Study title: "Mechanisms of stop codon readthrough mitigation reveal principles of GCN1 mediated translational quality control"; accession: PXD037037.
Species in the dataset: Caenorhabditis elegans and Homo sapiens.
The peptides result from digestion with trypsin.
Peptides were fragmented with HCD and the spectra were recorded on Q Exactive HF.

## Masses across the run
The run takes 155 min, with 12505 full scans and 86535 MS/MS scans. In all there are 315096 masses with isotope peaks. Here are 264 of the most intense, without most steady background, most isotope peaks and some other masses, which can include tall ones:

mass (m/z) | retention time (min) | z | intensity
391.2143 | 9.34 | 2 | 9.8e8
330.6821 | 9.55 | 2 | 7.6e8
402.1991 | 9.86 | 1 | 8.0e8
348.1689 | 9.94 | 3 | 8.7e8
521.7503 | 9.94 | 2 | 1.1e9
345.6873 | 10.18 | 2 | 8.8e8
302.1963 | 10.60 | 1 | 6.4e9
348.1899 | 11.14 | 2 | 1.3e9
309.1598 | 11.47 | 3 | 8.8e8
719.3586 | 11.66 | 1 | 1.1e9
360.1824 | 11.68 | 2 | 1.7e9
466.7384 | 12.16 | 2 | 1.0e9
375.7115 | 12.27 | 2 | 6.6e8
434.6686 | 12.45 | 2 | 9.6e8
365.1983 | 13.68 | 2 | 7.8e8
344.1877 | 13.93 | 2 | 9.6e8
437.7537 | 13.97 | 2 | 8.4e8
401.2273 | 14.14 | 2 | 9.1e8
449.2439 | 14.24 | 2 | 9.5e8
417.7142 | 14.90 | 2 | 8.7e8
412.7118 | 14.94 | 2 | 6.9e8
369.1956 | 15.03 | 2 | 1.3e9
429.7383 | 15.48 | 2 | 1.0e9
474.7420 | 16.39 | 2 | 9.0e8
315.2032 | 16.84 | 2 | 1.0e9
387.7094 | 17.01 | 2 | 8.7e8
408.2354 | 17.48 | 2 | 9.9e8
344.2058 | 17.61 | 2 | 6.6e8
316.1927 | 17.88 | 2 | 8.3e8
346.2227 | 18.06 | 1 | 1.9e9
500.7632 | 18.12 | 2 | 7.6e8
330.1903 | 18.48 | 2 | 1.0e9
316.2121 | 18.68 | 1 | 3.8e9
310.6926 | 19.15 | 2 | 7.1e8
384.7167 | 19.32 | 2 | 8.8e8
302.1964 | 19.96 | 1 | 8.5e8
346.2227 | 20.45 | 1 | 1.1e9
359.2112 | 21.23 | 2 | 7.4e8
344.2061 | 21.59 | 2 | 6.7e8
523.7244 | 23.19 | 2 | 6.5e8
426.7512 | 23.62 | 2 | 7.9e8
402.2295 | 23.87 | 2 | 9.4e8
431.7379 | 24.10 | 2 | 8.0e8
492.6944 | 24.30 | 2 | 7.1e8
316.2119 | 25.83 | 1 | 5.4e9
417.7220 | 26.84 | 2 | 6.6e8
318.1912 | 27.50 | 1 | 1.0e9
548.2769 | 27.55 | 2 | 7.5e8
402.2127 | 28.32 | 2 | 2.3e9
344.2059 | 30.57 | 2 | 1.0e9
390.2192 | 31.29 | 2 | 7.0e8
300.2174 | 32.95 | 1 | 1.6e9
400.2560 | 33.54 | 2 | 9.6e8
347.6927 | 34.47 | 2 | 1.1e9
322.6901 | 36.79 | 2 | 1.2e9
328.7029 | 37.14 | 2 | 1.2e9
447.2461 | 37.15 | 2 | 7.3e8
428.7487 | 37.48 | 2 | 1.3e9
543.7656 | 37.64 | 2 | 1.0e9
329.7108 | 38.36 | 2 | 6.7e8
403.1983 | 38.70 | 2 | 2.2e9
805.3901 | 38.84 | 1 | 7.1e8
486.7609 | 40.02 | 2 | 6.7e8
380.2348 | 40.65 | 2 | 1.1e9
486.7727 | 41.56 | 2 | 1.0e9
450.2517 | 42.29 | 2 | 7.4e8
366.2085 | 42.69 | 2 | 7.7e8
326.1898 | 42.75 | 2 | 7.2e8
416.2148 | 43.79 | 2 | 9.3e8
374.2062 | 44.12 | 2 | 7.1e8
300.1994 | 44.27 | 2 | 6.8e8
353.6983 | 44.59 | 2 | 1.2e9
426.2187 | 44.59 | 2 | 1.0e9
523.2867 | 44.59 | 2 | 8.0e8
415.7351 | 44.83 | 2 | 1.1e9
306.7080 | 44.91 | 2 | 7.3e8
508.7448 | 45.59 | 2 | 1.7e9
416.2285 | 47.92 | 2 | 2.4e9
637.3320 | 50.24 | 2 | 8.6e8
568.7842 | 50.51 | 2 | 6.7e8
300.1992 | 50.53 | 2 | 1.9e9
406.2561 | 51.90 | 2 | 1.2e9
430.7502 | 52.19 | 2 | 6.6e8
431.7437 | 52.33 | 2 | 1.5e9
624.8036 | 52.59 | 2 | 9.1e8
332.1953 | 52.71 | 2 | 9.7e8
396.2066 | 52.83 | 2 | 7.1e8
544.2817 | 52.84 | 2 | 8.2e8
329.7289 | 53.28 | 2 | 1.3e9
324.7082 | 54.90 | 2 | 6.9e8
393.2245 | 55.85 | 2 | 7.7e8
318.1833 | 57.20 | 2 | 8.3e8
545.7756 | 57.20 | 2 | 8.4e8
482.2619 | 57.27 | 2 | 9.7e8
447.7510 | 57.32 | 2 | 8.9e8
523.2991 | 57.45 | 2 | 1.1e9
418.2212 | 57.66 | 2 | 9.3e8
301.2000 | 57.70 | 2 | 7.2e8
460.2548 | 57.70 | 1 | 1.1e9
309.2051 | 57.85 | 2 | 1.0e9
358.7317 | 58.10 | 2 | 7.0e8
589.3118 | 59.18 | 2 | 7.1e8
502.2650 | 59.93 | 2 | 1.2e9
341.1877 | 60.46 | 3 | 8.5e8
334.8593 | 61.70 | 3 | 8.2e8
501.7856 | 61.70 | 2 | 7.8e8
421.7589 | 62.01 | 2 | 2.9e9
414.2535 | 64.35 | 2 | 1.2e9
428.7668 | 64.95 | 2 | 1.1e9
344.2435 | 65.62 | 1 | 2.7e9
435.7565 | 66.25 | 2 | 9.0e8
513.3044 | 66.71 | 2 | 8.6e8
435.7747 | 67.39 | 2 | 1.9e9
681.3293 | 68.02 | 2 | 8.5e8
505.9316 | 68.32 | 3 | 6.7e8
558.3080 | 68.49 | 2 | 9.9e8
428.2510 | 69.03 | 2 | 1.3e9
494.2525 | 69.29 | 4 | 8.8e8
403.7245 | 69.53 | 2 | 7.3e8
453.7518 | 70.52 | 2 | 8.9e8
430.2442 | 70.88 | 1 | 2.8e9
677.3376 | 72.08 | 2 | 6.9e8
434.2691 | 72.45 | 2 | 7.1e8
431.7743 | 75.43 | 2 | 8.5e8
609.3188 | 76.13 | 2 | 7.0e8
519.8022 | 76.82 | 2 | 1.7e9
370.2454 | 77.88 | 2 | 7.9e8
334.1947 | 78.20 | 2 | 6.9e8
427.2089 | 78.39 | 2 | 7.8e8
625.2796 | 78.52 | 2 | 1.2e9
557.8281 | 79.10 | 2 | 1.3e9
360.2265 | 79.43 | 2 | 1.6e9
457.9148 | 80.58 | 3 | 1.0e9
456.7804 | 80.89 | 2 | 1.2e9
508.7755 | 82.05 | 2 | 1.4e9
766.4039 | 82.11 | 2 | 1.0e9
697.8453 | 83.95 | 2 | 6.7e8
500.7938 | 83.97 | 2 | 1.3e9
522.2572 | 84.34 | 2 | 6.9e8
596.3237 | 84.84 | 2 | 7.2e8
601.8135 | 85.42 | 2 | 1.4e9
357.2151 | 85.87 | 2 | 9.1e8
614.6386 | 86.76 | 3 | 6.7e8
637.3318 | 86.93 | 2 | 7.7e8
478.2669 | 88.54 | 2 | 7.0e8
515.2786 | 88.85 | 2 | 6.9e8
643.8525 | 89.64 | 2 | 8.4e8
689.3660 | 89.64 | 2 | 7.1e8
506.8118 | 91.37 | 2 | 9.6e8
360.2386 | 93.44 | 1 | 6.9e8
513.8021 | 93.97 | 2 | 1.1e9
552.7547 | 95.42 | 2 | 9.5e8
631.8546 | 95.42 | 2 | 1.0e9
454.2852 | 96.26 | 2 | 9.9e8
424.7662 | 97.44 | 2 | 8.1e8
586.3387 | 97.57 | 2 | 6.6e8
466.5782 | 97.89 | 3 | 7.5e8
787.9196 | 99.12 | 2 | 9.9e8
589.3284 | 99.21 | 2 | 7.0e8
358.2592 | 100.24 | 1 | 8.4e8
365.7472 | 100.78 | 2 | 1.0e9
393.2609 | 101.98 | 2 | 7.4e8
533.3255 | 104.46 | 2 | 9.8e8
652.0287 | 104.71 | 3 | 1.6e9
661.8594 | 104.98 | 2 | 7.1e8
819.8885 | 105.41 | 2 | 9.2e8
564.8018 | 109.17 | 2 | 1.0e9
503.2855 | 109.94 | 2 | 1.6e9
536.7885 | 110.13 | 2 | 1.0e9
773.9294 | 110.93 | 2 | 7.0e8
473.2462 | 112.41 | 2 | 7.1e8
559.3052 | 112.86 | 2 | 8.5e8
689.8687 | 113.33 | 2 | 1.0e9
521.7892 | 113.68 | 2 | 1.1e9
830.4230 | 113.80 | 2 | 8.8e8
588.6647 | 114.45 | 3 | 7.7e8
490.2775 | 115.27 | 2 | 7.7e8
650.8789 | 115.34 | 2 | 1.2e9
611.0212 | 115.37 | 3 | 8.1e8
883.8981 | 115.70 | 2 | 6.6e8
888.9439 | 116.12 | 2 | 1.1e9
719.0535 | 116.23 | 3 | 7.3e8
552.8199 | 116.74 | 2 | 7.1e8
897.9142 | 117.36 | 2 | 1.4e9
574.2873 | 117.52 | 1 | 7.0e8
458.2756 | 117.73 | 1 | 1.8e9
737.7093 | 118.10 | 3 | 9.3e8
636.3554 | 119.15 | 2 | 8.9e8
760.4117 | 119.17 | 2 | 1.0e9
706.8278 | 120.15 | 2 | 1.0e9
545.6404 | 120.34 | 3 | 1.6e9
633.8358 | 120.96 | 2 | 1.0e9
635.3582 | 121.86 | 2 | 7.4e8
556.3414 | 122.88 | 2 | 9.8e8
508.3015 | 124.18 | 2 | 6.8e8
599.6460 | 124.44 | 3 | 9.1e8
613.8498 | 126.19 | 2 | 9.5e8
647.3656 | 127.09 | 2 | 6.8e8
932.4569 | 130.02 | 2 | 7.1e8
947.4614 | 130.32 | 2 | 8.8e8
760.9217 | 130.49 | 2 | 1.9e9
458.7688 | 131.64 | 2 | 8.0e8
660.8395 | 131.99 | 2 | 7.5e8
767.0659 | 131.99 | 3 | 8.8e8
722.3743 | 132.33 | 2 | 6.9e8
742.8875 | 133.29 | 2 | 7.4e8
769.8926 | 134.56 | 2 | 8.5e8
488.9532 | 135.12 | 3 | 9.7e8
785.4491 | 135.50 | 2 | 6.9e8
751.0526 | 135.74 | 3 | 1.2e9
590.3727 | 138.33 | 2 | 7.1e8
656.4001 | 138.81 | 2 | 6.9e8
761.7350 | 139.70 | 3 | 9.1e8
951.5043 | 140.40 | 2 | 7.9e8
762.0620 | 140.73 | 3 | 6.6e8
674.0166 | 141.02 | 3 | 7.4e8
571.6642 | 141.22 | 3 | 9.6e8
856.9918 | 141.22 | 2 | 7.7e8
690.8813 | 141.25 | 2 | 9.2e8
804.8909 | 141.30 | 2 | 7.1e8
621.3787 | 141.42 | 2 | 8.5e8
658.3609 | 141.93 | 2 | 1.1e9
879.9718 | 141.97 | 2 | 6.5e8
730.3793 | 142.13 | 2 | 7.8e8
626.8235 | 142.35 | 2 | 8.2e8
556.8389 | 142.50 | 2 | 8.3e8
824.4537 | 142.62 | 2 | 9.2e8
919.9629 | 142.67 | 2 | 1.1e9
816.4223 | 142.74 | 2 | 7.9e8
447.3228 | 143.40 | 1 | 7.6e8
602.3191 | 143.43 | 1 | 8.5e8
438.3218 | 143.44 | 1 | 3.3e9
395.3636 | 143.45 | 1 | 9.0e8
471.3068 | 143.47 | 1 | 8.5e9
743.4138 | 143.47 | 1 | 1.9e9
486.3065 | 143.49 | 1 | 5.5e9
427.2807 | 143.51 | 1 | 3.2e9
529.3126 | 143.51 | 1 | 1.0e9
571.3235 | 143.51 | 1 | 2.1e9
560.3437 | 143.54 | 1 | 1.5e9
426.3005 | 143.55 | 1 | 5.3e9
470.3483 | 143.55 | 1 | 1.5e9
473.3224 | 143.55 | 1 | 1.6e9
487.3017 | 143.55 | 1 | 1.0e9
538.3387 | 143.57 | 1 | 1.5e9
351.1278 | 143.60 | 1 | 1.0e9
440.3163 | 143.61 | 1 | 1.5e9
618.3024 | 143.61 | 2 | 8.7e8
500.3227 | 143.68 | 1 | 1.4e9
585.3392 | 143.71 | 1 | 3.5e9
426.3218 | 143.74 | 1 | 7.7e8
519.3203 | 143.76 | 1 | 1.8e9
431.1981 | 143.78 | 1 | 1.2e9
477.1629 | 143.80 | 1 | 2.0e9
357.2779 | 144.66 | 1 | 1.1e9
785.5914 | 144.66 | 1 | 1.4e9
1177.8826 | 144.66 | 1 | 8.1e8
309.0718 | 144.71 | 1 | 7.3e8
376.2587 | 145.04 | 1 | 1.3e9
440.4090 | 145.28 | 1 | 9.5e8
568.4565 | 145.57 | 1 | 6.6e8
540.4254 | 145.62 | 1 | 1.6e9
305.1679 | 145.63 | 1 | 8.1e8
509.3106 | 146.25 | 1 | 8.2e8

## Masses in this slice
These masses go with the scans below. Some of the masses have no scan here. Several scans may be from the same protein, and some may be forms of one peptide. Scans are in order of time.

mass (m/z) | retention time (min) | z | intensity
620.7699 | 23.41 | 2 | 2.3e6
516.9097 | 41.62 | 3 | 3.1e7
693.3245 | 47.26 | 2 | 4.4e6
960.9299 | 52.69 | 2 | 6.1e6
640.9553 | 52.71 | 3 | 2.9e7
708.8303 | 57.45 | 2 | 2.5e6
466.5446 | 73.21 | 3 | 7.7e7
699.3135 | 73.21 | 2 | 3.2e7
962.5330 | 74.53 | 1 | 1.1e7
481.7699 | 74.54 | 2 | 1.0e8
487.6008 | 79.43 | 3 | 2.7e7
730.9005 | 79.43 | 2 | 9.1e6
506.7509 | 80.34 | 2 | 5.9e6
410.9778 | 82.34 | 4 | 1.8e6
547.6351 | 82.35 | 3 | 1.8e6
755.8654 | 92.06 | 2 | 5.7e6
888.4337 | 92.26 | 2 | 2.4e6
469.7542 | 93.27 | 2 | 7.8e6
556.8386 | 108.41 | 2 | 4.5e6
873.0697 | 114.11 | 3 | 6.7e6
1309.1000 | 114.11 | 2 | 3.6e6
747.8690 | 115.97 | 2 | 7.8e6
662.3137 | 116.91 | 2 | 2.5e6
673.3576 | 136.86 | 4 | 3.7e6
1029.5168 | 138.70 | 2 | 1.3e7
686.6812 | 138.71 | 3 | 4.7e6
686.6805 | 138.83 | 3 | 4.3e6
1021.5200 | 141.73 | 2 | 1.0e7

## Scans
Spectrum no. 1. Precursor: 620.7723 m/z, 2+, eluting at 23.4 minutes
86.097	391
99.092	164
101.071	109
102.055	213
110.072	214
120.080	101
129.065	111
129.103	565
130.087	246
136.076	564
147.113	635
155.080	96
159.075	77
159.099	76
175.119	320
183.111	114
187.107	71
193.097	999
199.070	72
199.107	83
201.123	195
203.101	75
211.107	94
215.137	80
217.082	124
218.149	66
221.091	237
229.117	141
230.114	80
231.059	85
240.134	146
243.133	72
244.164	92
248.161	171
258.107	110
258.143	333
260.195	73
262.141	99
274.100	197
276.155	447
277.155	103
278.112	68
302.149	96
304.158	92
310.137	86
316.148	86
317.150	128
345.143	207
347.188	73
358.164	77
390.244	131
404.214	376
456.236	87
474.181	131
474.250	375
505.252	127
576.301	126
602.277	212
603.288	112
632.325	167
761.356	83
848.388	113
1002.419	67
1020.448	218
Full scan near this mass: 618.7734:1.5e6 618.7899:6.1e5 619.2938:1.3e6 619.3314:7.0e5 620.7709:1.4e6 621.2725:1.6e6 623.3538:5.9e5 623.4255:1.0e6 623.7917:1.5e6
Plausible peptides:
#1 GYGDSEGTPTEK (99%)
Source protein: Serine aminopeptidase S33 domain-containing protein (abhd-12, Q965S2)
Identified fragments: imm(E) 102.055, y1-H2O 129.103, y1-NH3 130.087, imm(Y) 136.076, y1 147.113, internal GT 159.075, a2 193.097, internal SE-H2O 199.070, internal TP 199.107, internal SE 217.082, b2 221.091, y2-H2O 258.143, internal SEG 274.100, y2 276.155, b3 278.112, y4-H2O 456.236, y4 474.250, y6 632.325, y7 761.356, y8 848.388, y10-H2O 1002.419, y10 1020.448

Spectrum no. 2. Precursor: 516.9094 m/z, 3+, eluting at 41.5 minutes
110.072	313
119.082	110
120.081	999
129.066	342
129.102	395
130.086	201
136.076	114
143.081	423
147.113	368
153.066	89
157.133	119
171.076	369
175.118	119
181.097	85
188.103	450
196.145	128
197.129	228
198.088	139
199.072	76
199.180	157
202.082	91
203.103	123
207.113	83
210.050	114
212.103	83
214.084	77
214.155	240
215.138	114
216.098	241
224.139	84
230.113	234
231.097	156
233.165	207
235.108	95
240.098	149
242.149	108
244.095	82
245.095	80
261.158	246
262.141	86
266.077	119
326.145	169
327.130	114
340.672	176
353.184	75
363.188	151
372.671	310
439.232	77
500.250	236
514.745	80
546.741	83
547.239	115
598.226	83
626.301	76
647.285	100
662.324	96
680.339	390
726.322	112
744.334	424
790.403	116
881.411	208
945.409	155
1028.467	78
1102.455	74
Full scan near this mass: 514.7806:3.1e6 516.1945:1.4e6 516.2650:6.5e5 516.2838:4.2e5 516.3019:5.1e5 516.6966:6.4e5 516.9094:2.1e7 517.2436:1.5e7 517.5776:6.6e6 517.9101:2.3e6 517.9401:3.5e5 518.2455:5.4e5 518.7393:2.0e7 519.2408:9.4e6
Plausible peptides:
#1 NTQIFSNPM[+15.9949]HTDK (99%)
Source protein: CUB_2 domain-containing protein (irg-8, H2L0Q1)
Identified fragments: imm(H) 110.072, imm(F) 120.081, y1-H2O 129.102, y1-NH3 130.086, y1 147.113, a2 188.103, b2-H2O 198.088, b2-NH3 199.072, internal SN 202.082, internal FS-CO 207.113, internal NP 212.103, internal QI-CO 214.155, b2 216.098, internal TQ 230.113, internal IF-CO 233.165, internal FS 235.108, internal QI 242.149, internal PM[+15.9949] 245.095, internal IF 261.158, y2 262.141, b3-H2O 326.145, b3-NH3 327.130, y6-CH4SO(2+) 340.672, y3 363.188, y6(2+) 372.671, b4-H2O 439.232, y4 500.250, y9-CH4SO(2+) 514.745, y9(2+) 546.741, internal PM[+15.9949]HTD 598.226, y5 647.285, y6-CH4SO 680.339, y6-H2O 726.322, y6 744.334, y8-CH4SO 881.411, y8 945.409

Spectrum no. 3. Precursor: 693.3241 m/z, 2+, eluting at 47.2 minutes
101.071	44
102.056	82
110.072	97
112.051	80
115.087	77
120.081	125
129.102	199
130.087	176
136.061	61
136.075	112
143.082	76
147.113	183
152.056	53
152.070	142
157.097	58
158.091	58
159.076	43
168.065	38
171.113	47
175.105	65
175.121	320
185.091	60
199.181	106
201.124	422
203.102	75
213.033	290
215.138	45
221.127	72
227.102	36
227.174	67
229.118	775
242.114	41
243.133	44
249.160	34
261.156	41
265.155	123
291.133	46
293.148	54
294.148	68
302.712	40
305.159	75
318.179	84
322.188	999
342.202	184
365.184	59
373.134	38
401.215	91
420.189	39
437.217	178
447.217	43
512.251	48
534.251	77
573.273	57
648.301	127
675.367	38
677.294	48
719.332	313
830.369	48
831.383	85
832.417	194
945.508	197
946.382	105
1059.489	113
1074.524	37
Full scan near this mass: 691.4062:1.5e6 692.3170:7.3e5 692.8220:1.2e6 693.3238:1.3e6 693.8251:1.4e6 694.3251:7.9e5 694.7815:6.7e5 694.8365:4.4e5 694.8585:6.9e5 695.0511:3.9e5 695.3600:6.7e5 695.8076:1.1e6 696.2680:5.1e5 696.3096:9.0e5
Plausible peptides:
#1 TTGSDNGQIFAM[+15.9949]K (90%)
Source protein: Ribosomal protein S6 kinase beta (rsks-1, Q9NAH6)
Identified fragments: imm(Q) 101.071, imm(F) 120.081, y1-H2O 129.102, y1-NH3 130.087, y1 147.113, a2 175.105, b2-H2O 185.091, b2 203.102, b3-H2O 242.114, y2 294.148, y3 365.184, y4 512.251

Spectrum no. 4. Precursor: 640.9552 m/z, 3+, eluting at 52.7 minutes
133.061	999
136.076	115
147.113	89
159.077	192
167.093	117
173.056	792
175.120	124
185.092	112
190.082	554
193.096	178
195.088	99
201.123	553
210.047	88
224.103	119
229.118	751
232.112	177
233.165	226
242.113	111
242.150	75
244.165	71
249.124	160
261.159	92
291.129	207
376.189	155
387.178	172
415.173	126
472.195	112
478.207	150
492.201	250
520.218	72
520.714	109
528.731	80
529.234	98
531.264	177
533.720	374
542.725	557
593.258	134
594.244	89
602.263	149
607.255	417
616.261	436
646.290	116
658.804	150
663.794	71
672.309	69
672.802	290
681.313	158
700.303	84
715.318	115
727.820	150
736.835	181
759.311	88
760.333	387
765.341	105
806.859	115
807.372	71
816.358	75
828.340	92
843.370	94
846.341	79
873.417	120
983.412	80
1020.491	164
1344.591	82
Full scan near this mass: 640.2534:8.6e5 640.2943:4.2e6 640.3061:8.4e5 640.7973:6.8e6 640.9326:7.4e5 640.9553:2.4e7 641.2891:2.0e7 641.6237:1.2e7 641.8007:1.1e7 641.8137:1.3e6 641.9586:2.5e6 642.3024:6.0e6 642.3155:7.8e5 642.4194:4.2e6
Plausible peptides:
#1 GYGHGGTESHTFLQGTTGN (99%)
Source protein: Cysteine-rich protein 1 (valv-1, Q17522)
Identified fragments: y1 133.061, imm(Y) 136.076, internal GT 159.077, internal GH-CO 167.093, y2-NH3 173.056, y2 190.082, a2 193.096, internal GH 195.088, internal FL-CO 233.165, internal LQ 242.150, internal TF 249.124, internal FL 261.159, y3 291.129, a4 387.178, b4 415.173, b5 472.195, b10(2+) 492.201, b11-H2O(2+) 533.720, b11(2+) 542.725, b12-H2O(2+) 607.255, b12(2+) 616.261, y12(2+) 646.290, b13-H2O(2+) 663.794, b13(2+) 672.802, b14-H2O(2+) 727.820, b14(2+) 736.835, b8 759.311, b15(2+) 765.341, b16-H2O(2+) 806.859, b9-H2O 828.340, b9 846.341, b10 983.412, b13 1344.591

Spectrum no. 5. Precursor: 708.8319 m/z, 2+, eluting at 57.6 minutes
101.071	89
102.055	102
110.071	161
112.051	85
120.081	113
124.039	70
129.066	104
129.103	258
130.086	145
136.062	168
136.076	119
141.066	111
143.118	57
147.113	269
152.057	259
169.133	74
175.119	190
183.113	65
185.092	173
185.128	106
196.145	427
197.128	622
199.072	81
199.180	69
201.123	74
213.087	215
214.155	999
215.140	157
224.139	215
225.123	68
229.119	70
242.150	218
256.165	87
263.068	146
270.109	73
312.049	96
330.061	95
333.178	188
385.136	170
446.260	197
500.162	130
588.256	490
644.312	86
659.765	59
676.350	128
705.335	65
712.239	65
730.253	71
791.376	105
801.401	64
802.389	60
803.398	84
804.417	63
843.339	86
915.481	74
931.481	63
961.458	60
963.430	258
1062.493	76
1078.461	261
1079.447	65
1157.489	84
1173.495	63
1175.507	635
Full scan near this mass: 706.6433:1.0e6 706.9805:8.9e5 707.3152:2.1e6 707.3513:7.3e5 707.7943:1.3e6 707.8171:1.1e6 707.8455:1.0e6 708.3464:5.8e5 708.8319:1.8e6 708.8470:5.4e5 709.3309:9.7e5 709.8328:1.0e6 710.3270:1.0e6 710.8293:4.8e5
Plausible peptides:
#1 QLPDGDDTEIGEK (99%)
Source protein: ABC transmembrane type-1 domain-containing protein (mrp-3, Q19048)
Identified fragments: a1 101.071, imm(E) 102.055, y1-H2O 129.103, y1-NH3 130.086, y1 147.113, internal PD-CO 185.092, internal PD 213.087, a2 214.155, b2-H2O 224.139, b2-NH3 225.123, b2 242.150, internal PDG 270.109, y3 333.178, internal PDGD 385.136, y4 446.260, internal PDGDD 500.162, y11(2+) 588.256, y6 676.350, y7 791.376, y9 963.430, y10 1078.461, y11-H2O 1157.489, y11 1175.507

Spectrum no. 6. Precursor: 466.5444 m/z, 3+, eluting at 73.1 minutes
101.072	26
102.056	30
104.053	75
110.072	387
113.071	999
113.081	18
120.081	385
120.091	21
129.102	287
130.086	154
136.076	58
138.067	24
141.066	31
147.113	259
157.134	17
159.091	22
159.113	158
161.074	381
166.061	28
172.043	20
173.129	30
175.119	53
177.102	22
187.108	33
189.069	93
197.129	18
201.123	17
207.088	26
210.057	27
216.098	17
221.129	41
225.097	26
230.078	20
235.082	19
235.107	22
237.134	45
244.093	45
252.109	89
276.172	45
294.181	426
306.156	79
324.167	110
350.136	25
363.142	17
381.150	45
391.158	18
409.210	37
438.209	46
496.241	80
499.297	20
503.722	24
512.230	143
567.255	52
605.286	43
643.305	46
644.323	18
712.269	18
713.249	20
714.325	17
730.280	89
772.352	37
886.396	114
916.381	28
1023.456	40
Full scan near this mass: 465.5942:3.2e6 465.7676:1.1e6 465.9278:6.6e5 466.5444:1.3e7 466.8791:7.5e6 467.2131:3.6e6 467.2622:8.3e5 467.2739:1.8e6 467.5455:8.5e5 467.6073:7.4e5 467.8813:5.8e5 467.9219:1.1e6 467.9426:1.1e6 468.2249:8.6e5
Plausible peptides:
#1 GMSVHNEFSDFK (99%)
Source protein: CUB_2 domain-containing protein (irg-8, H2L0Q1)
Identified fragments: imm(E) 102.056, imm(M) 104.053, imm(H) 110.072, imm(F) 120.081, y1-H2O 129.102, y1-NH3 130.086, y1 147.113, internal SV-CO 159.113, a2 161.074, internal SV 187.108, b2 189.069, internal NE-CO 216.098, internal FS 235.107, internal VH 237.134, internal NE 244.093, internal HN 252.109, y2-H2O 276.172, y2 294.181, internal SVH-H2O 306.156, internal SVH 324.167, internal FSD 350.136, internal HNE-H2O 363.142, internal HNE 381.150, y3 409.210, internal SVHN 438.209, y4 496.241, y8-NH3(2+) 503.722, b5 512.230, y10(2+) 605.286, y5 643.305, y6 772.352, y7 886.396, y8 1023.456

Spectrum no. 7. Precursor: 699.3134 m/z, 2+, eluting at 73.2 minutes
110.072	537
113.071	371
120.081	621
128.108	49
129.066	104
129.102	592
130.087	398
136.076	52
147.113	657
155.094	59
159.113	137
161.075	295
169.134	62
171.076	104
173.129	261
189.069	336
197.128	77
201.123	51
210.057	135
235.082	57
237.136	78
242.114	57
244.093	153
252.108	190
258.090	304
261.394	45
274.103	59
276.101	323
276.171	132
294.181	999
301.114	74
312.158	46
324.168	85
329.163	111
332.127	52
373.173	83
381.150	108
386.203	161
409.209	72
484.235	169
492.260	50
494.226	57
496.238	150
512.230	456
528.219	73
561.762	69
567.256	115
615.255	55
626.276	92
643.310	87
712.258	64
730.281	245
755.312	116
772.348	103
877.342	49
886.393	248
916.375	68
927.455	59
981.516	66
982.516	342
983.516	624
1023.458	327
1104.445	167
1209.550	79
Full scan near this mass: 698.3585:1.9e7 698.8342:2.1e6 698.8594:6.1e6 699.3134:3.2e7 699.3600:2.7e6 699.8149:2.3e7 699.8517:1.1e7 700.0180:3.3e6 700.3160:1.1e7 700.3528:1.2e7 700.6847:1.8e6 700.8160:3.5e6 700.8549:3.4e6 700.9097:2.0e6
Same neutral mass as scan 6, at another charge and at about the same time. Shared peaks include that scan's y1, y2, y3, y4, y5, y6, y7 and y8.
Plausible peptides:
#1 GMSVHNEFSDFK (99%)
Source protein: CUB_2 domain-containing protein (irg-8, H2L0Q1)
Identified fragments: imm(H) 110.072, imm(F) 120.081, y1-H2O 129.102, y1-NH3 130.087, y1 147.113, a2 161.075, b2 189.069, internal VH 237.136, internal NE 244.093, internal HN 252.108, b3-H2O 258.090, b3 276.101, y2-H2O 276.171, y2 294.181, internal SVH 324.168, internal HNE 381.150, y3 409.209, a5 484.235, b5-H2O 494.226, y4 496.238, b5 512.230, internal HNEF 528.219, y9(2+) 561.762, b6 626.276, y5 643.310, b7 755.312, y6 772.348, y7 886.393, y8 1023.458, b10 1104.445, y10 1209.550

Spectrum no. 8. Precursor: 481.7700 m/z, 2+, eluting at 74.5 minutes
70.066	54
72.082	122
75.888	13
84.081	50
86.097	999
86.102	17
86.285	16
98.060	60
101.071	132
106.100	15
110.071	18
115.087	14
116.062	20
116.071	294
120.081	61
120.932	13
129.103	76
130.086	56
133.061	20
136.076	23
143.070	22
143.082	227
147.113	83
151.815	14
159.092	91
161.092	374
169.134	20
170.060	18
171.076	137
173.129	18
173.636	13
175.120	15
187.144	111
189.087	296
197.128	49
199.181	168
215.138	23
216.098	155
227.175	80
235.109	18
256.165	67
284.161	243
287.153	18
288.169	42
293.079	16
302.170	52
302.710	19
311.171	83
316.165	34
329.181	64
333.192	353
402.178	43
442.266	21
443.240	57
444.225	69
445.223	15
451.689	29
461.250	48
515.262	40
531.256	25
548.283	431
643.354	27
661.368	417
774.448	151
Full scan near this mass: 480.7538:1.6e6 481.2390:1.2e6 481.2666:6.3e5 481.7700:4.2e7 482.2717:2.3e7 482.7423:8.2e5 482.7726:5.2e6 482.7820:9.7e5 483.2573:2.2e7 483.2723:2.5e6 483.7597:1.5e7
Plausible peptides:
#1 STIISQWK (99%)
Source protein: CUB_2 domain-containing protein (irg-8, H2L0Q1)
Identified fragments: imm(K-NH3) 84.081, imm(L/I) 86.097, imm(Q) 101.071, y1-H2O 129.103, y1-NH3 130.086, y1 147.113, imm(W) 159.092, a2 161.092, b2-H2O 171.076, internal TI-CO 187.144, b2 189.087, internal TI-H2O 197.128, internal II-CO 199.181, internal TI 215.138, internal SQ 216.098, internal II 227.175, b3-H2O 284.161, b3 302.170, internal ISQ-H2O 311.171, y2-NH3 316.165, internal ISQ 329.181, y2 333.192, internal SQW 402.178, internal IISQ 442.266, y3-H2O 443.240, y3-NH3 444.225, y3 461.250, internal ISQW 515.262, y4-NH3 531.256, y4 548.283, y5-H2O 643.354, y5 661.368, y6 774.448

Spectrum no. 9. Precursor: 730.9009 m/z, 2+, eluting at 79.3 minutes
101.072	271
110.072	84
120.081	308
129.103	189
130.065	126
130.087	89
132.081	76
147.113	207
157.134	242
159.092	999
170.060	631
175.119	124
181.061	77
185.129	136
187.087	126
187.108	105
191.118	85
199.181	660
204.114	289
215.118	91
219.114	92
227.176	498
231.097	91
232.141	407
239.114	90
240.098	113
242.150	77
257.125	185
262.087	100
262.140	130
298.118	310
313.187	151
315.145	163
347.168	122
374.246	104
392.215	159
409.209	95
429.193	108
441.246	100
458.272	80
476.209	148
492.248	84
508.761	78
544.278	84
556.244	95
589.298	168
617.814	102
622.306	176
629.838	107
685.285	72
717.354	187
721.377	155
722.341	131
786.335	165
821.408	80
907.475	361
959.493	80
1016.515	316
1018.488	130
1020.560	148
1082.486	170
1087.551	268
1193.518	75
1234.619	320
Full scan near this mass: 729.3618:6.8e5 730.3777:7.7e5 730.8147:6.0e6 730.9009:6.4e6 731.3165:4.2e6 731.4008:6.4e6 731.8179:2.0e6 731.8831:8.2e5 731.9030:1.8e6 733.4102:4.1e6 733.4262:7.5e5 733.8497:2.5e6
Plausible peptides:
#1 ALQQISVVTESGTK (99%)
Source protein: CUB_2 domain-containing protein (irg-8, H2L0Q1)
Identified fragments: imm(Q) 101.072, y1-H2O 129.103, y1-NH3 130.087, y1 147.113, a2 157.134, b2 185.129, b3 313.187, y4 392.215, b4 441.246, y6 622.306, y12-H2O(2+) 629.838, y7 721.377, y9 907.475, y10 1020.560

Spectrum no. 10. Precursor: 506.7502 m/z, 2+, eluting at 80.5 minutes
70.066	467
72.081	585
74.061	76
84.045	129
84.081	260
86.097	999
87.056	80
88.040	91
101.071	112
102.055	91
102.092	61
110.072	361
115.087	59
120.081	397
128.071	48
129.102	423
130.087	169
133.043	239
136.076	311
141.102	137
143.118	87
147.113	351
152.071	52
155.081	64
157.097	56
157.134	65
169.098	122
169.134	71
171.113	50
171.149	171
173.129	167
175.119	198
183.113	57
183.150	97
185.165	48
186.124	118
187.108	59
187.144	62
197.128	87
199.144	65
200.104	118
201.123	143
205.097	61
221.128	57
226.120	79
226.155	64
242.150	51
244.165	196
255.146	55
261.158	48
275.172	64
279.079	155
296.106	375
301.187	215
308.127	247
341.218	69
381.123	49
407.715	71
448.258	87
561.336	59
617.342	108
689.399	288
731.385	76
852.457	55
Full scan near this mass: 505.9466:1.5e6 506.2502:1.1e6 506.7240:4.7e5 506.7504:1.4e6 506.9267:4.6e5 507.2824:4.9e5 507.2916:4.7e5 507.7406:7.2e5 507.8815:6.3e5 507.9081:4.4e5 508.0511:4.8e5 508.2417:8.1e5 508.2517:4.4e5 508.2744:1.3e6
Plausible peptides:
#1 C[+57.0215]YGALFGPK (99%)
Source protein: Cysteine-rich protein 1 (valv-1, Q17522)
Identified fragments: imm(P) 70.066, imm(K-NH3) 84.081, imm(L/I) 86.097, imm(F) 120.081, y1-H2O 129.102, y1-NH3 130.087, a1 133.043, imm(Y) 136.076, y1 147.113, internal GP 155.081, internal FG 205.097, y2-H2O 226.155, internal GAL 242.150, y2 244.165, internal LF 261.158, a2 296.106, y3 301.187, b3 381.123, y4 448.258, y5 561.336, y7 689.399, y8 852.457

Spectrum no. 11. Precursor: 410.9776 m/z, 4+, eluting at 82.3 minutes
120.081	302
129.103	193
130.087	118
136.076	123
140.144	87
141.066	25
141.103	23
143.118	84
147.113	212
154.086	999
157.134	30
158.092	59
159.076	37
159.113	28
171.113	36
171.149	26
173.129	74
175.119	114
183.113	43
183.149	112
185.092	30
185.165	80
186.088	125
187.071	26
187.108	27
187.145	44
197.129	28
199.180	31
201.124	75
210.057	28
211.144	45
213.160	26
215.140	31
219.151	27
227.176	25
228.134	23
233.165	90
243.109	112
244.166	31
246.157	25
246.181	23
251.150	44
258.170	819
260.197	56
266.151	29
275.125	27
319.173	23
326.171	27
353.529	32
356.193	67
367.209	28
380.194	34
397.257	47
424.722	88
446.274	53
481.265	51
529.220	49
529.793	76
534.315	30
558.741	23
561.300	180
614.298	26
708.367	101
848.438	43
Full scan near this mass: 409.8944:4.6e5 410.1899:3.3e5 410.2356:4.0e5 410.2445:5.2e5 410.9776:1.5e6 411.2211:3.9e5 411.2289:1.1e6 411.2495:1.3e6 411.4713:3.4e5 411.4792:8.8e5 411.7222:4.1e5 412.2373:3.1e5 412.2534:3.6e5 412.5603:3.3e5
Plausible peptides:
#1 NAGLLNPLDAQHHLK (99%)
Source protein: Putative methyltransferase spot-1 (spot-1, Q10950)
Identified fragments: y1-H2O 129.103, y1-NH3 130.087, y1 147.113, a2 158.092, b2 186.088, b3 243.109, y2 260.197, internal PLD 326.171, y9(3+) 353.529, b4 356.193, y6(2+) 367.209, y3 397.257, y7(2+) 424.722, y8(2+) 481.265, y9(2+) 529.793, y4 534.315, y7 848.438

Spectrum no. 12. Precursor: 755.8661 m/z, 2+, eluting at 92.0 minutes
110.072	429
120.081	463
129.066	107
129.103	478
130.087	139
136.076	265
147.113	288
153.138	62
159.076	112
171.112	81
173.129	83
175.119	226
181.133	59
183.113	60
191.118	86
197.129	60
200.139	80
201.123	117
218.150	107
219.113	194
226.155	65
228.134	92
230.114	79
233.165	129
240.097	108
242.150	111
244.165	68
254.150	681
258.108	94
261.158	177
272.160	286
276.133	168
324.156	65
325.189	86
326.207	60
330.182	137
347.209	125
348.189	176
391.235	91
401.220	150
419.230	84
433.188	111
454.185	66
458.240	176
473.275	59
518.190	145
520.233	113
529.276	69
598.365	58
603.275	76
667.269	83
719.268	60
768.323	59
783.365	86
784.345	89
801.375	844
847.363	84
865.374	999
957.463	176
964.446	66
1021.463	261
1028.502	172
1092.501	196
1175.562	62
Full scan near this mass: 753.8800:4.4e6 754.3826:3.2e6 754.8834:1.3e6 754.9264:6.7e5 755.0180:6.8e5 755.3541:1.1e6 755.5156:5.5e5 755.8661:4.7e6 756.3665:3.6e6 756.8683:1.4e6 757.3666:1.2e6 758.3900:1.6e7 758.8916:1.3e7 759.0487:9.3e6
Plausible peptides:
#1 ASLFAGVPTM[+15.9949]GDSNK (99%)
Source protein: Surfeit locus protein 4 homolog (sft-4, Q18864)
Identified fragments: imm(F) 120.081, internal AG 129.066, y1-H2O 129.103, y1-NH3 130.087, y1 147.113, b2 159.076, internal SL-CO 173.129, internal SL-H2O 183.113, internal FA-CO 191.118, internal VP 197.129, internal SL 201.123, internal FA 219.113, internal AGV 228.134, a3 244.165, b3-H2O 254.150, y2 261.158, b3 272.160, internal FAG 276.133, internal AGVP 325.189, y3-H2O 330.182, y3 348.189, a4 391.235, b4-H2O 401.220, b4 419.230, y8(2+) 433.188, internal PTM[+15.9949]GD 518.190, y5 520.233, b6-H2O 529.276, y6-CH4SO 603.275, y6 667.269, y7 768.323, y8-CH4SO 801.375, y8-H2O 847.363, y8 865.374, y10-CH4SO 957.463, y9 964.446, y10 1021.463, y11-CH4SO 1028.502, y11 1092.501

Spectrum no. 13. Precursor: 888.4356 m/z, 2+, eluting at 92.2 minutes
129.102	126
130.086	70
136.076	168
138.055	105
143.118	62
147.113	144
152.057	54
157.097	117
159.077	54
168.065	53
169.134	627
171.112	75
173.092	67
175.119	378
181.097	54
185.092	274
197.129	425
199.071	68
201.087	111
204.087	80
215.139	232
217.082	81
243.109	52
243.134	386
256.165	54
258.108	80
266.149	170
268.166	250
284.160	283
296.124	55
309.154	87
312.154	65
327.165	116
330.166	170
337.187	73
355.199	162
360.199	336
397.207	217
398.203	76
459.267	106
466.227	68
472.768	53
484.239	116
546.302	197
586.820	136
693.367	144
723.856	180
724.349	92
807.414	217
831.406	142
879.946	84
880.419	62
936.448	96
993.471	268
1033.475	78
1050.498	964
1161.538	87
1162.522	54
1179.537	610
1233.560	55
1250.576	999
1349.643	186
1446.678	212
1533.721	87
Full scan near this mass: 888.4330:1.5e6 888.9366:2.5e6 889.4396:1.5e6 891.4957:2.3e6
Plausible peptides:
#1 LESPVAEGGENFSVGQR (99%)
Source protein: ABC transmembrane type-1 domain-containing protein (mrp-3, Q19048)
Identified fragments: internal VG-CO 129.102, internal VA-CO 143.118, internal VG 157.097, internal PV-CO 169.134, internal VA 171.112, internal AE-CO 173.092, y1 175.119, internal SP 185.092, internal PV 197.129, internal ES-H2O 199.071, internal AE 201.087, a2 215.139, internal ES 217.082, b2 243.134, internal AEG 258.108, internal SPV-H2O 266.149, internal PVA 268.166, internal SPV 284.160, b3-H2O 312.154, b3 330.166, internal SPVA 355.199, y3 360.199, internal PVAE 397.207, y4 459.267, y5 546.302, y6 693.367, y14(2+) 723.856, y7 807.414, y8 936.448, y9 993.471, y10-NH3 1033.475, y10 1050.498, y11-H2O 1161.538, y11-NH3 1162.522, y11 1179.537, y12-NH3 1233.560, y12 1250.576, y13 1349.643, y15 1533.721

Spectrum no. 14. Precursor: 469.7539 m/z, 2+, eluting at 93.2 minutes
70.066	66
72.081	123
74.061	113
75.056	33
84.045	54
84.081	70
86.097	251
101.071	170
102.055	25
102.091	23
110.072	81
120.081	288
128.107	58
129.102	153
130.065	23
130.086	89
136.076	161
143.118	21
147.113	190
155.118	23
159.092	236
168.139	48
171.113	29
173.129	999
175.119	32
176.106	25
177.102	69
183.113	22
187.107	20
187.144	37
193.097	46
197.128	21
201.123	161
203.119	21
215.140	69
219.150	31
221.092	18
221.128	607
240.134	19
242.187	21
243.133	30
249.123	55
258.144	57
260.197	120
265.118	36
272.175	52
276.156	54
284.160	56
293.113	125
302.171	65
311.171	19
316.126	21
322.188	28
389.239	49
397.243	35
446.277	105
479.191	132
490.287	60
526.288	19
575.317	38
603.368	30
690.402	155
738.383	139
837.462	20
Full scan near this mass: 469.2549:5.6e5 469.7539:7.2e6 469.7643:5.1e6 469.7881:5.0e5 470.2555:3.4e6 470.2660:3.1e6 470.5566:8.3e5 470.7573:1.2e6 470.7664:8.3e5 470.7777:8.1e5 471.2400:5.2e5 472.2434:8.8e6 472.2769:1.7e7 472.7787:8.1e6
Plausible peptides:
#1 TVYEWLK (99%)
Source protein: Serine aminopeptidase S33 domain-containing protein (abhd-12, Q965S2)
Identified fragments: imm(V) 72.081, a1 74.061, imm(E-H2O) 84.045, imm(K-NH3) 84.081, imm(L/I) 86.097, imm(E) 102.055, y1-H2O 129.102, y1-NH3 130.086, imm(Y) 136.076, y1 147.113, imm(W) 159.092, a2 173.129, b2-H2O 183.113, b2 201.123, y2-H2O 242.187, y2 260.197, internal YE-CO 265.118, internal YE 293.113, y3 446.277, internal YEW 479.191, y4 575.317, y5 738.383
Likely interfering peptide: TFSLTLEK, charge 2, m/z 469.76; its peaks: b2 249.123, y2 276.156, y3 389.239, y4 490.287, y5 603.368, y6 690.402

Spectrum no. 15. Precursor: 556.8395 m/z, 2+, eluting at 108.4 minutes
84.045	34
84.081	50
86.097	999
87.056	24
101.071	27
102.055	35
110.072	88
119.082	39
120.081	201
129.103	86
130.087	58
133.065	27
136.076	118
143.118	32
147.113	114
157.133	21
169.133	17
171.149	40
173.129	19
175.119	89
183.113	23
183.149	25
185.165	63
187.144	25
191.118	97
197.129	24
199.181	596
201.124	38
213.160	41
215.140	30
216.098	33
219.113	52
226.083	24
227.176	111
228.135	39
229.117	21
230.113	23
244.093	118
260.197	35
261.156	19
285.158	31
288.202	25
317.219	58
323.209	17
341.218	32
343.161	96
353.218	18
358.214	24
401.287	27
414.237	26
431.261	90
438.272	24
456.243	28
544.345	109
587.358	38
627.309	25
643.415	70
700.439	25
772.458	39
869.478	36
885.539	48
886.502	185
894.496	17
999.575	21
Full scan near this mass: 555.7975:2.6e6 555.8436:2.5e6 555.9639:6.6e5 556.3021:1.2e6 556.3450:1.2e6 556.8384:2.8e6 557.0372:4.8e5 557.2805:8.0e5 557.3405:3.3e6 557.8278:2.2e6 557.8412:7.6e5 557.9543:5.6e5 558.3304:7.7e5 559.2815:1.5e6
Plausible peptides:
#1 LINEVLNGIK (99%)
Source protein: ABC transmembrane type-1 domain-containing protein (mrp-3, Q19048)
Identified fragments: imm(E-H2O) 84.045, imm(K-NH3) 84.081, imm(L/I) 86.097, imm(N) 87.056, imm(E) 102.055, y1-H2O 129.103, y1-NH3 130.087, y1 147.113, internal VL-CO 185.165, a2 199.181, internal EV-CO 201.124, internal VL 213.160, internal NE-CO 216.098, internal NE-H2O 226.083, b2 227.176, internal IN 228.135, internal EV 229.117, internal NE 244.093, y2 260.197, internal LNG 285.158, y3 317.219, b3-H2O 323.209, b3 341.218, internal NEV 343.161, y4-NH3 414.237, y4 431.261, internal INEV 456.243, y5 544.345, y6 643.415, y7 772.458, y8-NH3 869.478, y8 886.502, y9 999.575

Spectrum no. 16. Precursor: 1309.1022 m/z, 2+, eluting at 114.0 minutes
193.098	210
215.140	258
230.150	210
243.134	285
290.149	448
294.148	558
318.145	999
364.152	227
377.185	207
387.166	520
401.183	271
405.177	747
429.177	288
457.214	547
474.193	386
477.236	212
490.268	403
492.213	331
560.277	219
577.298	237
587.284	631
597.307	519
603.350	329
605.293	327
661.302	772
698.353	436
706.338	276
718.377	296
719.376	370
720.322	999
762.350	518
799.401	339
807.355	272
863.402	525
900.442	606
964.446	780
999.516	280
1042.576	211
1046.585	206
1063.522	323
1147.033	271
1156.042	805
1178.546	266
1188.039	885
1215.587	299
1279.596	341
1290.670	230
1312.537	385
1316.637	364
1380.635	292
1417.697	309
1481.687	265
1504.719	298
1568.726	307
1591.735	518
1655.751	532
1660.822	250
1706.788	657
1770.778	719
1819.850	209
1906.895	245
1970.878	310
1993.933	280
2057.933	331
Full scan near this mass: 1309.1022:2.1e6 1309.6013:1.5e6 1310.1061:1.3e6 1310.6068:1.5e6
Plausible peptides:
#1 IEPGYSSIDSSTTTDVTTTGFYM[+15.9949]K (99%)
Source protein: CUB_2 domain-containing protein (irg-8, H2L0Q1)
Identified fragments: a2 215.140, y2-CH4SO 230.150, b2 243.134, y2 294.148, internal PGY 318.145, internal PGYS 405.177, y3 457.214, internal PGYSS 492.213, b5 560.277, y5-CH4SO 597.307, internal PGYSSI 605.293, y5 661.302, y6-CH4SO 698.353, y6 762.350, y7-CH4SO 799.401, y7 863.402, y8-CH4SO 900.442, y8 964.446, y9-CH4SO 999.516, y9 1063.522, y22-CH4SO(2+) 1156.042, y10 1178.546, y22(2+) 1188.039, y11-CH4SO 1215.587, y11 1279.596, y12-CH4SO 1316.637, y12 1380.635, y13-CH4SO 1417.697, y13 1481.687, y14-CH4SO 1504.719, y14 1568.726, y15 1655.751, y16-CH4SO 1706.788, y16 1770.778, y18-CH4SO 1906.895, y18 1970.878, y19-CH4SO 1993.933, y19 2057.933

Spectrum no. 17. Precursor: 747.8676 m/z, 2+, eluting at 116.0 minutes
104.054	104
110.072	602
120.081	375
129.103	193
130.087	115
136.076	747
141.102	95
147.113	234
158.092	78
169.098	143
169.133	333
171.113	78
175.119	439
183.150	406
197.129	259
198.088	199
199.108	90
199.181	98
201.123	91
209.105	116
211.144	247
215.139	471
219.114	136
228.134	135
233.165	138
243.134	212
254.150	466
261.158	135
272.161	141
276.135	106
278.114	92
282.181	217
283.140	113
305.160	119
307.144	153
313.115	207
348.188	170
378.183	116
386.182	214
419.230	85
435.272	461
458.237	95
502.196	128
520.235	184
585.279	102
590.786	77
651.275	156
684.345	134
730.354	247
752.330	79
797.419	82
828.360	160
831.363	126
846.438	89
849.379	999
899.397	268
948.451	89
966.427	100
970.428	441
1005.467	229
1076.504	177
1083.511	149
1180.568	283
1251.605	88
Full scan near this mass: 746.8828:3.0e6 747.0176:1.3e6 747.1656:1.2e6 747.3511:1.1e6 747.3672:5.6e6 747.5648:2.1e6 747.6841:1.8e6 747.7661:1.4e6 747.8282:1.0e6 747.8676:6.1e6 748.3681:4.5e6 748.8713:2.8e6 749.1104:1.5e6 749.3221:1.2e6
Against scan 12, this peptide measures about 16.00 Da lighter. Recurring here: that scan's b3, b4, y1, y2, y3 and y5. Shifted by that mass: that scan's y6 to 651.275, y7 to 752.330, y8 to 849.379, y9 to 948.451, y10 to 1005.467.
Plausible peptides:
#1 ASLFAGVPTMGDSNK (99%)
Source protein: Surfeit locus protein 4 homolog (sft-4, Q18864)
Identified fragments: imm(M) 104.054, imm(F) 120.081, y1-H2O 129.103, y1-NH3 130.087, y1 147.113, internal AGV 228.134, b3-H2O 254.150, y2 261.158, b3 272.161, internal FAG 276.135, y3 348.188, b4 419.230, internal PTMGD 502.196, y5 520.235, y6 651.275, y7 752.330, y8-H2O 831.363, y8 849.379, y9 948.451, y10 1005.467, y11 1076.504

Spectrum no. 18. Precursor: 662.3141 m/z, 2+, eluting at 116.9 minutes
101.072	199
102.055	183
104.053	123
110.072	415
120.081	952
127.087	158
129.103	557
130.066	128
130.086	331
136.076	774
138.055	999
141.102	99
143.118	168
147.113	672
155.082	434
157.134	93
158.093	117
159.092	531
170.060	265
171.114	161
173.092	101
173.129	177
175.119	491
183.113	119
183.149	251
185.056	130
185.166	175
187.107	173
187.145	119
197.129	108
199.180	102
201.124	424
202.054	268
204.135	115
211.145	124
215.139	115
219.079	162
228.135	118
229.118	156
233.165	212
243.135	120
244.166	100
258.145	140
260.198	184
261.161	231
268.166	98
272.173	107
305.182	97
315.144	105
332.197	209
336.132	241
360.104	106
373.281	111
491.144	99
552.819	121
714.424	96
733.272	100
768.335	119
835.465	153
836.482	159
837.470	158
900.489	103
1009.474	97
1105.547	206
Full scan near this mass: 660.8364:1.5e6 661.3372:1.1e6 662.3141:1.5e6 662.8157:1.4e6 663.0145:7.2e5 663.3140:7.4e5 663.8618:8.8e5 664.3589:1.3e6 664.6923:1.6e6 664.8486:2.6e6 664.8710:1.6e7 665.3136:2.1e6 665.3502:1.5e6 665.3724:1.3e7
Plausible peptides:
#1 AM[+15.9949]DDEMLEIIK (90%)
Source protein: SSD domain-containing protein (ptr-4, Q95YD0)
Identified fragments: imm(E) 102.055, imm(M) 104.053, y1-H2O 129.103, y1-NH3 130.086, y1 147.113, b2-CH4SO 155.082, b2 219.079, y2 260.198, y3 373.281, y9 1105.547

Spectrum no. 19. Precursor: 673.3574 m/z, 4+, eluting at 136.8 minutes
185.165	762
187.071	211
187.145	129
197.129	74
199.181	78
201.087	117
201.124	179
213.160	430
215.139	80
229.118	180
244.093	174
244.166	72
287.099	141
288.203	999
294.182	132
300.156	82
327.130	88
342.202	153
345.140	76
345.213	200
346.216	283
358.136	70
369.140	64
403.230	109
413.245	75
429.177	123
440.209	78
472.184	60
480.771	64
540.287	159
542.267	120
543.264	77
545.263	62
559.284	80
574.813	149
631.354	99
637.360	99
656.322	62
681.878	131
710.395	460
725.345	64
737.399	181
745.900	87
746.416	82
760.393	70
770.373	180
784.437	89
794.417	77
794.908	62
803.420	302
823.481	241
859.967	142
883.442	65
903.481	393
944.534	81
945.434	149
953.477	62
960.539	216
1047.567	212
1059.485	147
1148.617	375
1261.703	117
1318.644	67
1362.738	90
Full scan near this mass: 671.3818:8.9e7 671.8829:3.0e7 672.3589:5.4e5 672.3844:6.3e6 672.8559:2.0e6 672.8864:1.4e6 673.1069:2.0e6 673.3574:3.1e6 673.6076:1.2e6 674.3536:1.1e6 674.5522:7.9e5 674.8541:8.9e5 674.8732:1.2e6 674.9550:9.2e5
Plausible peptides:
#1 IVEAADGNISIDQTITSHIGLHDLR at M+2 (99%)
Source protein: ABC transmembrane type-1 domain-containing protein (mrp-3, Q19048)
Identified fragments: a2 185.165, internal AD 187.071, internal TI-CO 187.145, internal TI-H2O 197.129, internal EA 201.087, internal IS 201.124, b2 213.160, internal TI 215.139, internal VE 229.118, internal DQ 244.093, internal DGN 287.099, y2 288.203, internal VEA 300.156, internal DQT-H2O 327.130, b3 342.202, internal DQT 345.140, internal ADGN 358.136, y3 403.230, b4 413.245, y8(2+) 480.771, y4 540.287, y10(2+) 574.813, y11(2+) 631.354, b7 656.322, y12(2+) 681.878, y6 710.395, y13-NH3(2+) 737.399, y13(2+) 745.900, b8 770.373, y14-H2O(2+) 794.417, y14-NH3(2+) 794.908, y14(2+) 803.420, y7 823.481, y15(2+) 859.967, y16(2+) 903.481, y8 960.539, y9 1047.567, y10 1148.617, y11 1261.703, y12 1362.738

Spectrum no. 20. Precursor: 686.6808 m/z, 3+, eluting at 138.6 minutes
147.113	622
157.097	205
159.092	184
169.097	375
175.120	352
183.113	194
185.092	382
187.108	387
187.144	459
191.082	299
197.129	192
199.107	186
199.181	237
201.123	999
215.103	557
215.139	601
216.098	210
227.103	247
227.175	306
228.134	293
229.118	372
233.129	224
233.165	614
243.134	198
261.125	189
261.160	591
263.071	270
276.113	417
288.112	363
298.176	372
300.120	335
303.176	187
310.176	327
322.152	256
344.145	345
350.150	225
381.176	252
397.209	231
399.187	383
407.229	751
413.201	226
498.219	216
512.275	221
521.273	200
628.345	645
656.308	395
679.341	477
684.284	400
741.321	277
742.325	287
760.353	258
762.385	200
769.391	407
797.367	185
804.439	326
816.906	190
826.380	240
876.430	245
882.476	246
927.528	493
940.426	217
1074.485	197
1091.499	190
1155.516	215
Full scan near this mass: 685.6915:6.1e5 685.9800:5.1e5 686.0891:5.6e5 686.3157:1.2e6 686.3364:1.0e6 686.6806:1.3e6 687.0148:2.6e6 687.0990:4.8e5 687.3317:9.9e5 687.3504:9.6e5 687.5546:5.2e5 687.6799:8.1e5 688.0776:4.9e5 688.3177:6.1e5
Plausible peptides:
#1 VDTTILFLNTNM[+15.9949]GTNPYK (99%)
Source protein: CUB_2 domain-containing protein (irg-8, H2L0Q1)
Identified fragments: y1 147.113, a2 187.108, b2 215.103, y2 310.176, b4-H2O 399.187, y3 407.229, b5-H2O 512.275, y4 521.273, y6 679.341, y7-CH4SO 762.385, y7 826.380, y8 940.426, y10 1155.516
Likely interfering peptide: DLDM[+15.9949]LLMQSYK, charge 2, m/z 686.83; its peaks: b2 229.118, b3 344.145, y3 397.209, y5 656.308, y6 769.391, y7 882.476

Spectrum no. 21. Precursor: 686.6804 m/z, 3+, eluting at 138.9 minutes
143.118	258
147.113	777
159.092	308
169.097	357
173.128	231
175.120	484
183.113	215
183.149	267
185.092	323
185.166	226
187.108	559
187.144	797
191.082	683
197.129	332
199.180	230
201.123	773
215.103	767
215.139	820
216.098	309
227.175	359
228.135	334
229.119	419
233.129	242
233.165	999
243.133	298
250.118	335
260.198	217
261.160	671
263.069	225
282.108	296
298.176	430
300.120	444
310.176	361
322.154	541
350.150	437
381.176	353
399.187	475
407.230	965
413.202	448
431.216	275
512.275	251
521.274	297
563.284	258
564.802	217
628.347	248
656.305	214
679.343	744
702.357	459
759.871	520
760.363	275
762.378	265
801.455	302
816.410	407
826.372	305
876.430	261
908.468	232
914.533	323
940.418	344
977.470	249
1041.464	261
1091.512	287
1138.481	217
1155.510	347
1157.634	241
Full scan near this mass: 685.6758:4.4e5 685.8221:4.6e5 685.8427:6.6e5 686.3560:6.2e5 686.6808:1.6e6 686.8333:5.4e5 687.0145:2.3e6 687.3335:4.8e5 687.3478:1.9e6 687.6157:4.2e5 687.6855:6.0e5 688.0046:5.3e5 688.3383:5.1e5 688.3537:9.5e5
The same precursor as scan 20 and at about the same time. The peaks in common include scan 20's y1, y2, y3, y4, y6, y7, y8 and y10.
Plausible peptides:
#1 VDTTILFLNTNM[+15.9949]GTNPYK (99%)
Source protein: CUB_2 domain-containing protein (irg-8, H2L0Q1)
Identified fragments: y1 147.113, a2 187.108, b2 215.103, y2 310.176, b4-H2O 399.187, y3 407.230, internal DTTI 431.216, b5-H2O 512.275, y4 521.274, y6 679.343, y7-CH4SO 762.378, y7 826.372, y8 940.418, y9-CH4SO 977.470, y9 1041.464, y10-CH4SO 1091.512, y10-NH3 1138.481, y10 1155.510

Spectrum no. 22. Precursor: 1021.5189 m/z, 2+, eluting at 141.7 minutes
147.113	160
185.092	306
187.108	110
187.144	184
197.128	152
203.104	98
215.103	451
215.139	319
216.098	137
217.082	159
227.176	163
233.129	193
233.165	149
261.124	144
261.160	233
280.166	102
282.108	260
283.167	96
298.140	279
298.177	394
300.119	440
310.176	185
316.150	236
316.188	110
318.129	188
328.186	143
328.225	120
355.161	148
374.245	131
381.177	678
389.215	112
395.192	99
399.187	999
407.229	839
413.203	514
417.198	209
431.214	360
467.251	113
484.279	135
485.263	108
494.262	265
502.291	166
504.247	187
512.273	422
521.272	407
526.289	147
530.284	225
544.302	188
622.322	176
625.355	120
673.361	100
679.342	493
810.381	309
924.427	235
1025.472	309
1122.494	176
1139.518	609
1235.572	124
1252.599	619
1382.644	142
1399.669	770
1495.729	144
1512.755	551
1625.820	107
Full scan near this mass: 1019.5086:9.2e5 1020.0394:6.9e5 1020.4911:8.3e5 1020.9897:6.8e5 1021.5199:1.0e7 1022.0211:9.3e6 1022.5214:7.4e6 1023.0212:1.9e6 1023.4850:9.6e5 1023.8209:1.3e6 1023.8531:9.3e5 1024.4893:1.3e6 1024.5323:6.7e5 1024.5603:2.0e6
Compared with scan 21, this peptide measures about 16.00 Da lighter. Shared peaks include scan 21's b2, y1, y2, y3, y4 and y6. Shifted by that mass: scan 21's y7 to 810.381, y8 to 924.427, y9 to 1025.472, y10 to 1139.518.
Plausible peptides:
#1 VDTTILFLNTNMGTNPYK (99%)
Source protein: CUB_2 domain-containing protein (irg-8, H2L0Q1)
Identified fragments: y1 147.113, internal TT-H2O 185.092, a2 187.108, internal TI-CO 187.144, internal TI-H2O 197.128, internal TT 203.104, b2 215.103, internal TI 215.139, internal NT 216.098, internal DT 217.082, internal IL 227.176, internal PY-CO 233.129, internal LF-CO 233.165, internal PY 261.124, internal LF 261.160, b3-H2O 298.140, internal TTI-H2O 298.177, internal DTT-H2O 300.119, y2 310.176, b3 316.150, internal TTI 316.188, internal DTT 318.129, internal TIL 328.225, internal ILF 374.245, b4-H2O 399.187, y3 407.229, b4 417.198, internal DTTI 431.214, a5 502.291, y4-NH3 504.247, b5-H2O 512.273, y4 521.272, b5 530.284, y5 622.322, b6-H2O 625.355, y6 679.342, y7 810.381, y8 924.427, y9 1025.472, y10-NH3 1122.494, y10 1139.518, y11-NH3 1235.572, y11 1252.599, y12-NH3 1382.644, y12 1399.669, y13-NH3 1495.729, y13 1512.755

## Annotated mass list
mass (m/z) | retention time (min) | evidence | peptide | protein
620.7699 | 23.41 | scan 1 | GYGDSEGTPTEK | abhd-12
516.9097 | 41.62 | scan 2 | NTQIFSNPM[+15.9949]HTDK | irg-8
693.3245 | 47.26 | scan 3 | TTGSDNGQIFAM[+15.9949]K | rsks-1
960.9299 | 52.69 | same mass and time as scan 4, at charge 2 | GYGHGGTESHTFLQGTTGN | valv-1
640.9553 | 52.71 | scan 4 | GYGHGGTESHTFLQGTTGN | valv-1
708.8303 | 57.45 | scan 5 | QLPDGDDTEIGEK | mrp-3
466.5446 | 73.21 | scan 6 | GMSVHNEFSDFK | irg-8
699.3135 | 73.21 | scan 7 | GMSVHNEFSDFK | irg-8
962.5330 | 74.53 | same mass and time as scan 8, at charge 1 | STIISQWK | irg-8
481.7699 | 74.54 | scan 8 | STIISQWK | irg-8
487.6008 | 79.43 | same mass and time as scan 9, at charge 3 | ALQQISVVTESGTK | irg-8
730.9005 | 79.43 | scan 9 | ALQQISVVTESGTK | irg-8
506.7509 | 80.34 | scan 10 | C[+57.0215]YGALFGPK | valv-1
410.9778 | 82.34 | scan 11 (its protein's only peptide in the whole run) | NAGLLNPLDAQHHLK | spot-1 (rests on one peptide)
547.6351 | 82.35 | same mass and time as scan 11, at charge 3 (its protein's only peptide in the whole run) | NAGLLNPLDAQHHLK | spot-1 (rests on one peptide)
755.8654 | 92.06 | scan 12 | ASLFAGVPTM[+15.9949]GDSNK | sft-4
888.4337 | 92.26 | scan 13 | LESPVAEGGENFSVGQR | mrp-3
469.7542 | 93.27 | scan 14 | TVYEWLK | abhd-12
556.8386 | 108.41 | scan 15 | LINEVLNGIK | mrp-3
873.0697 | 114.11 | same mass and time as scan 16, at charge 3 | IEPGYSSIDSSTTTDVTTTGFYM[+15.9949]K | irg-8
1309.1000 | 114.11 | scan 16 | IEPGYSSIDSSTTTDVTTTGFYM[+15.9949]K | irg-8
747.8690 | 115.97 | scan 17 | ASLFAGVPTMGDSNK | sft-4
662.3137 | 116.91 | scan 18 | AM[+15.9949]DDEMLEIIK | ptr-4
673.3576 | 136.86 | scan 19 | IVEAADGNISIDQTITSHIGLHDLR at M+2 | mrp-3
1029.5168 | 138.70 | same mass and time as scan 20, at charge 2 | VDTTILFLNTNM[+15.9949]GTNPYK | irg-8
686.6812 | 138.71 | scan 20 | VDTTILFLNTNM[+15.9949]GTNPYK | irg-8
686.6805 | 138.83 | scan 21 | VDTTILFLNTNM[+15.9949]GTNPYK | irg-8
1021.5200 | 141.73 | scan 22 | VDTTILFLNTNMGTNPYK | irg-8

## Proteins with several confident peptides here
- Scans 1 and 14: 2 peptides of Serine aminopeptidase S33 domain-containing protein (abhd-12, Q965S2). These scans cover residues 152-163 and 171-177 of its 345 residues.
- Scans 2, 6, 7, 8, 9, 16, 20, 21 and 22: 6 peptides of CUB_2 domain-containing protein (irg-8, H2L0Q1). These scans cover residues 30-41, 59-72, 146-171, 193-205 and 235-258 of its 386 residues.
- Scans 4 and 10: 2 peptides of Cysteine-rich protein 1 (valv-1, Q17522). These scans cover residues 57-84 of its 84 residues.
- Scans 5, 13, 15 and 19: 4 peptides of ABC transmembrane type-1 domain-containing protein (mrp-3, Q19048). These scans cover residues 491-500, 738-750, 1315-1339 and 1391-1407 of its 1505 residues.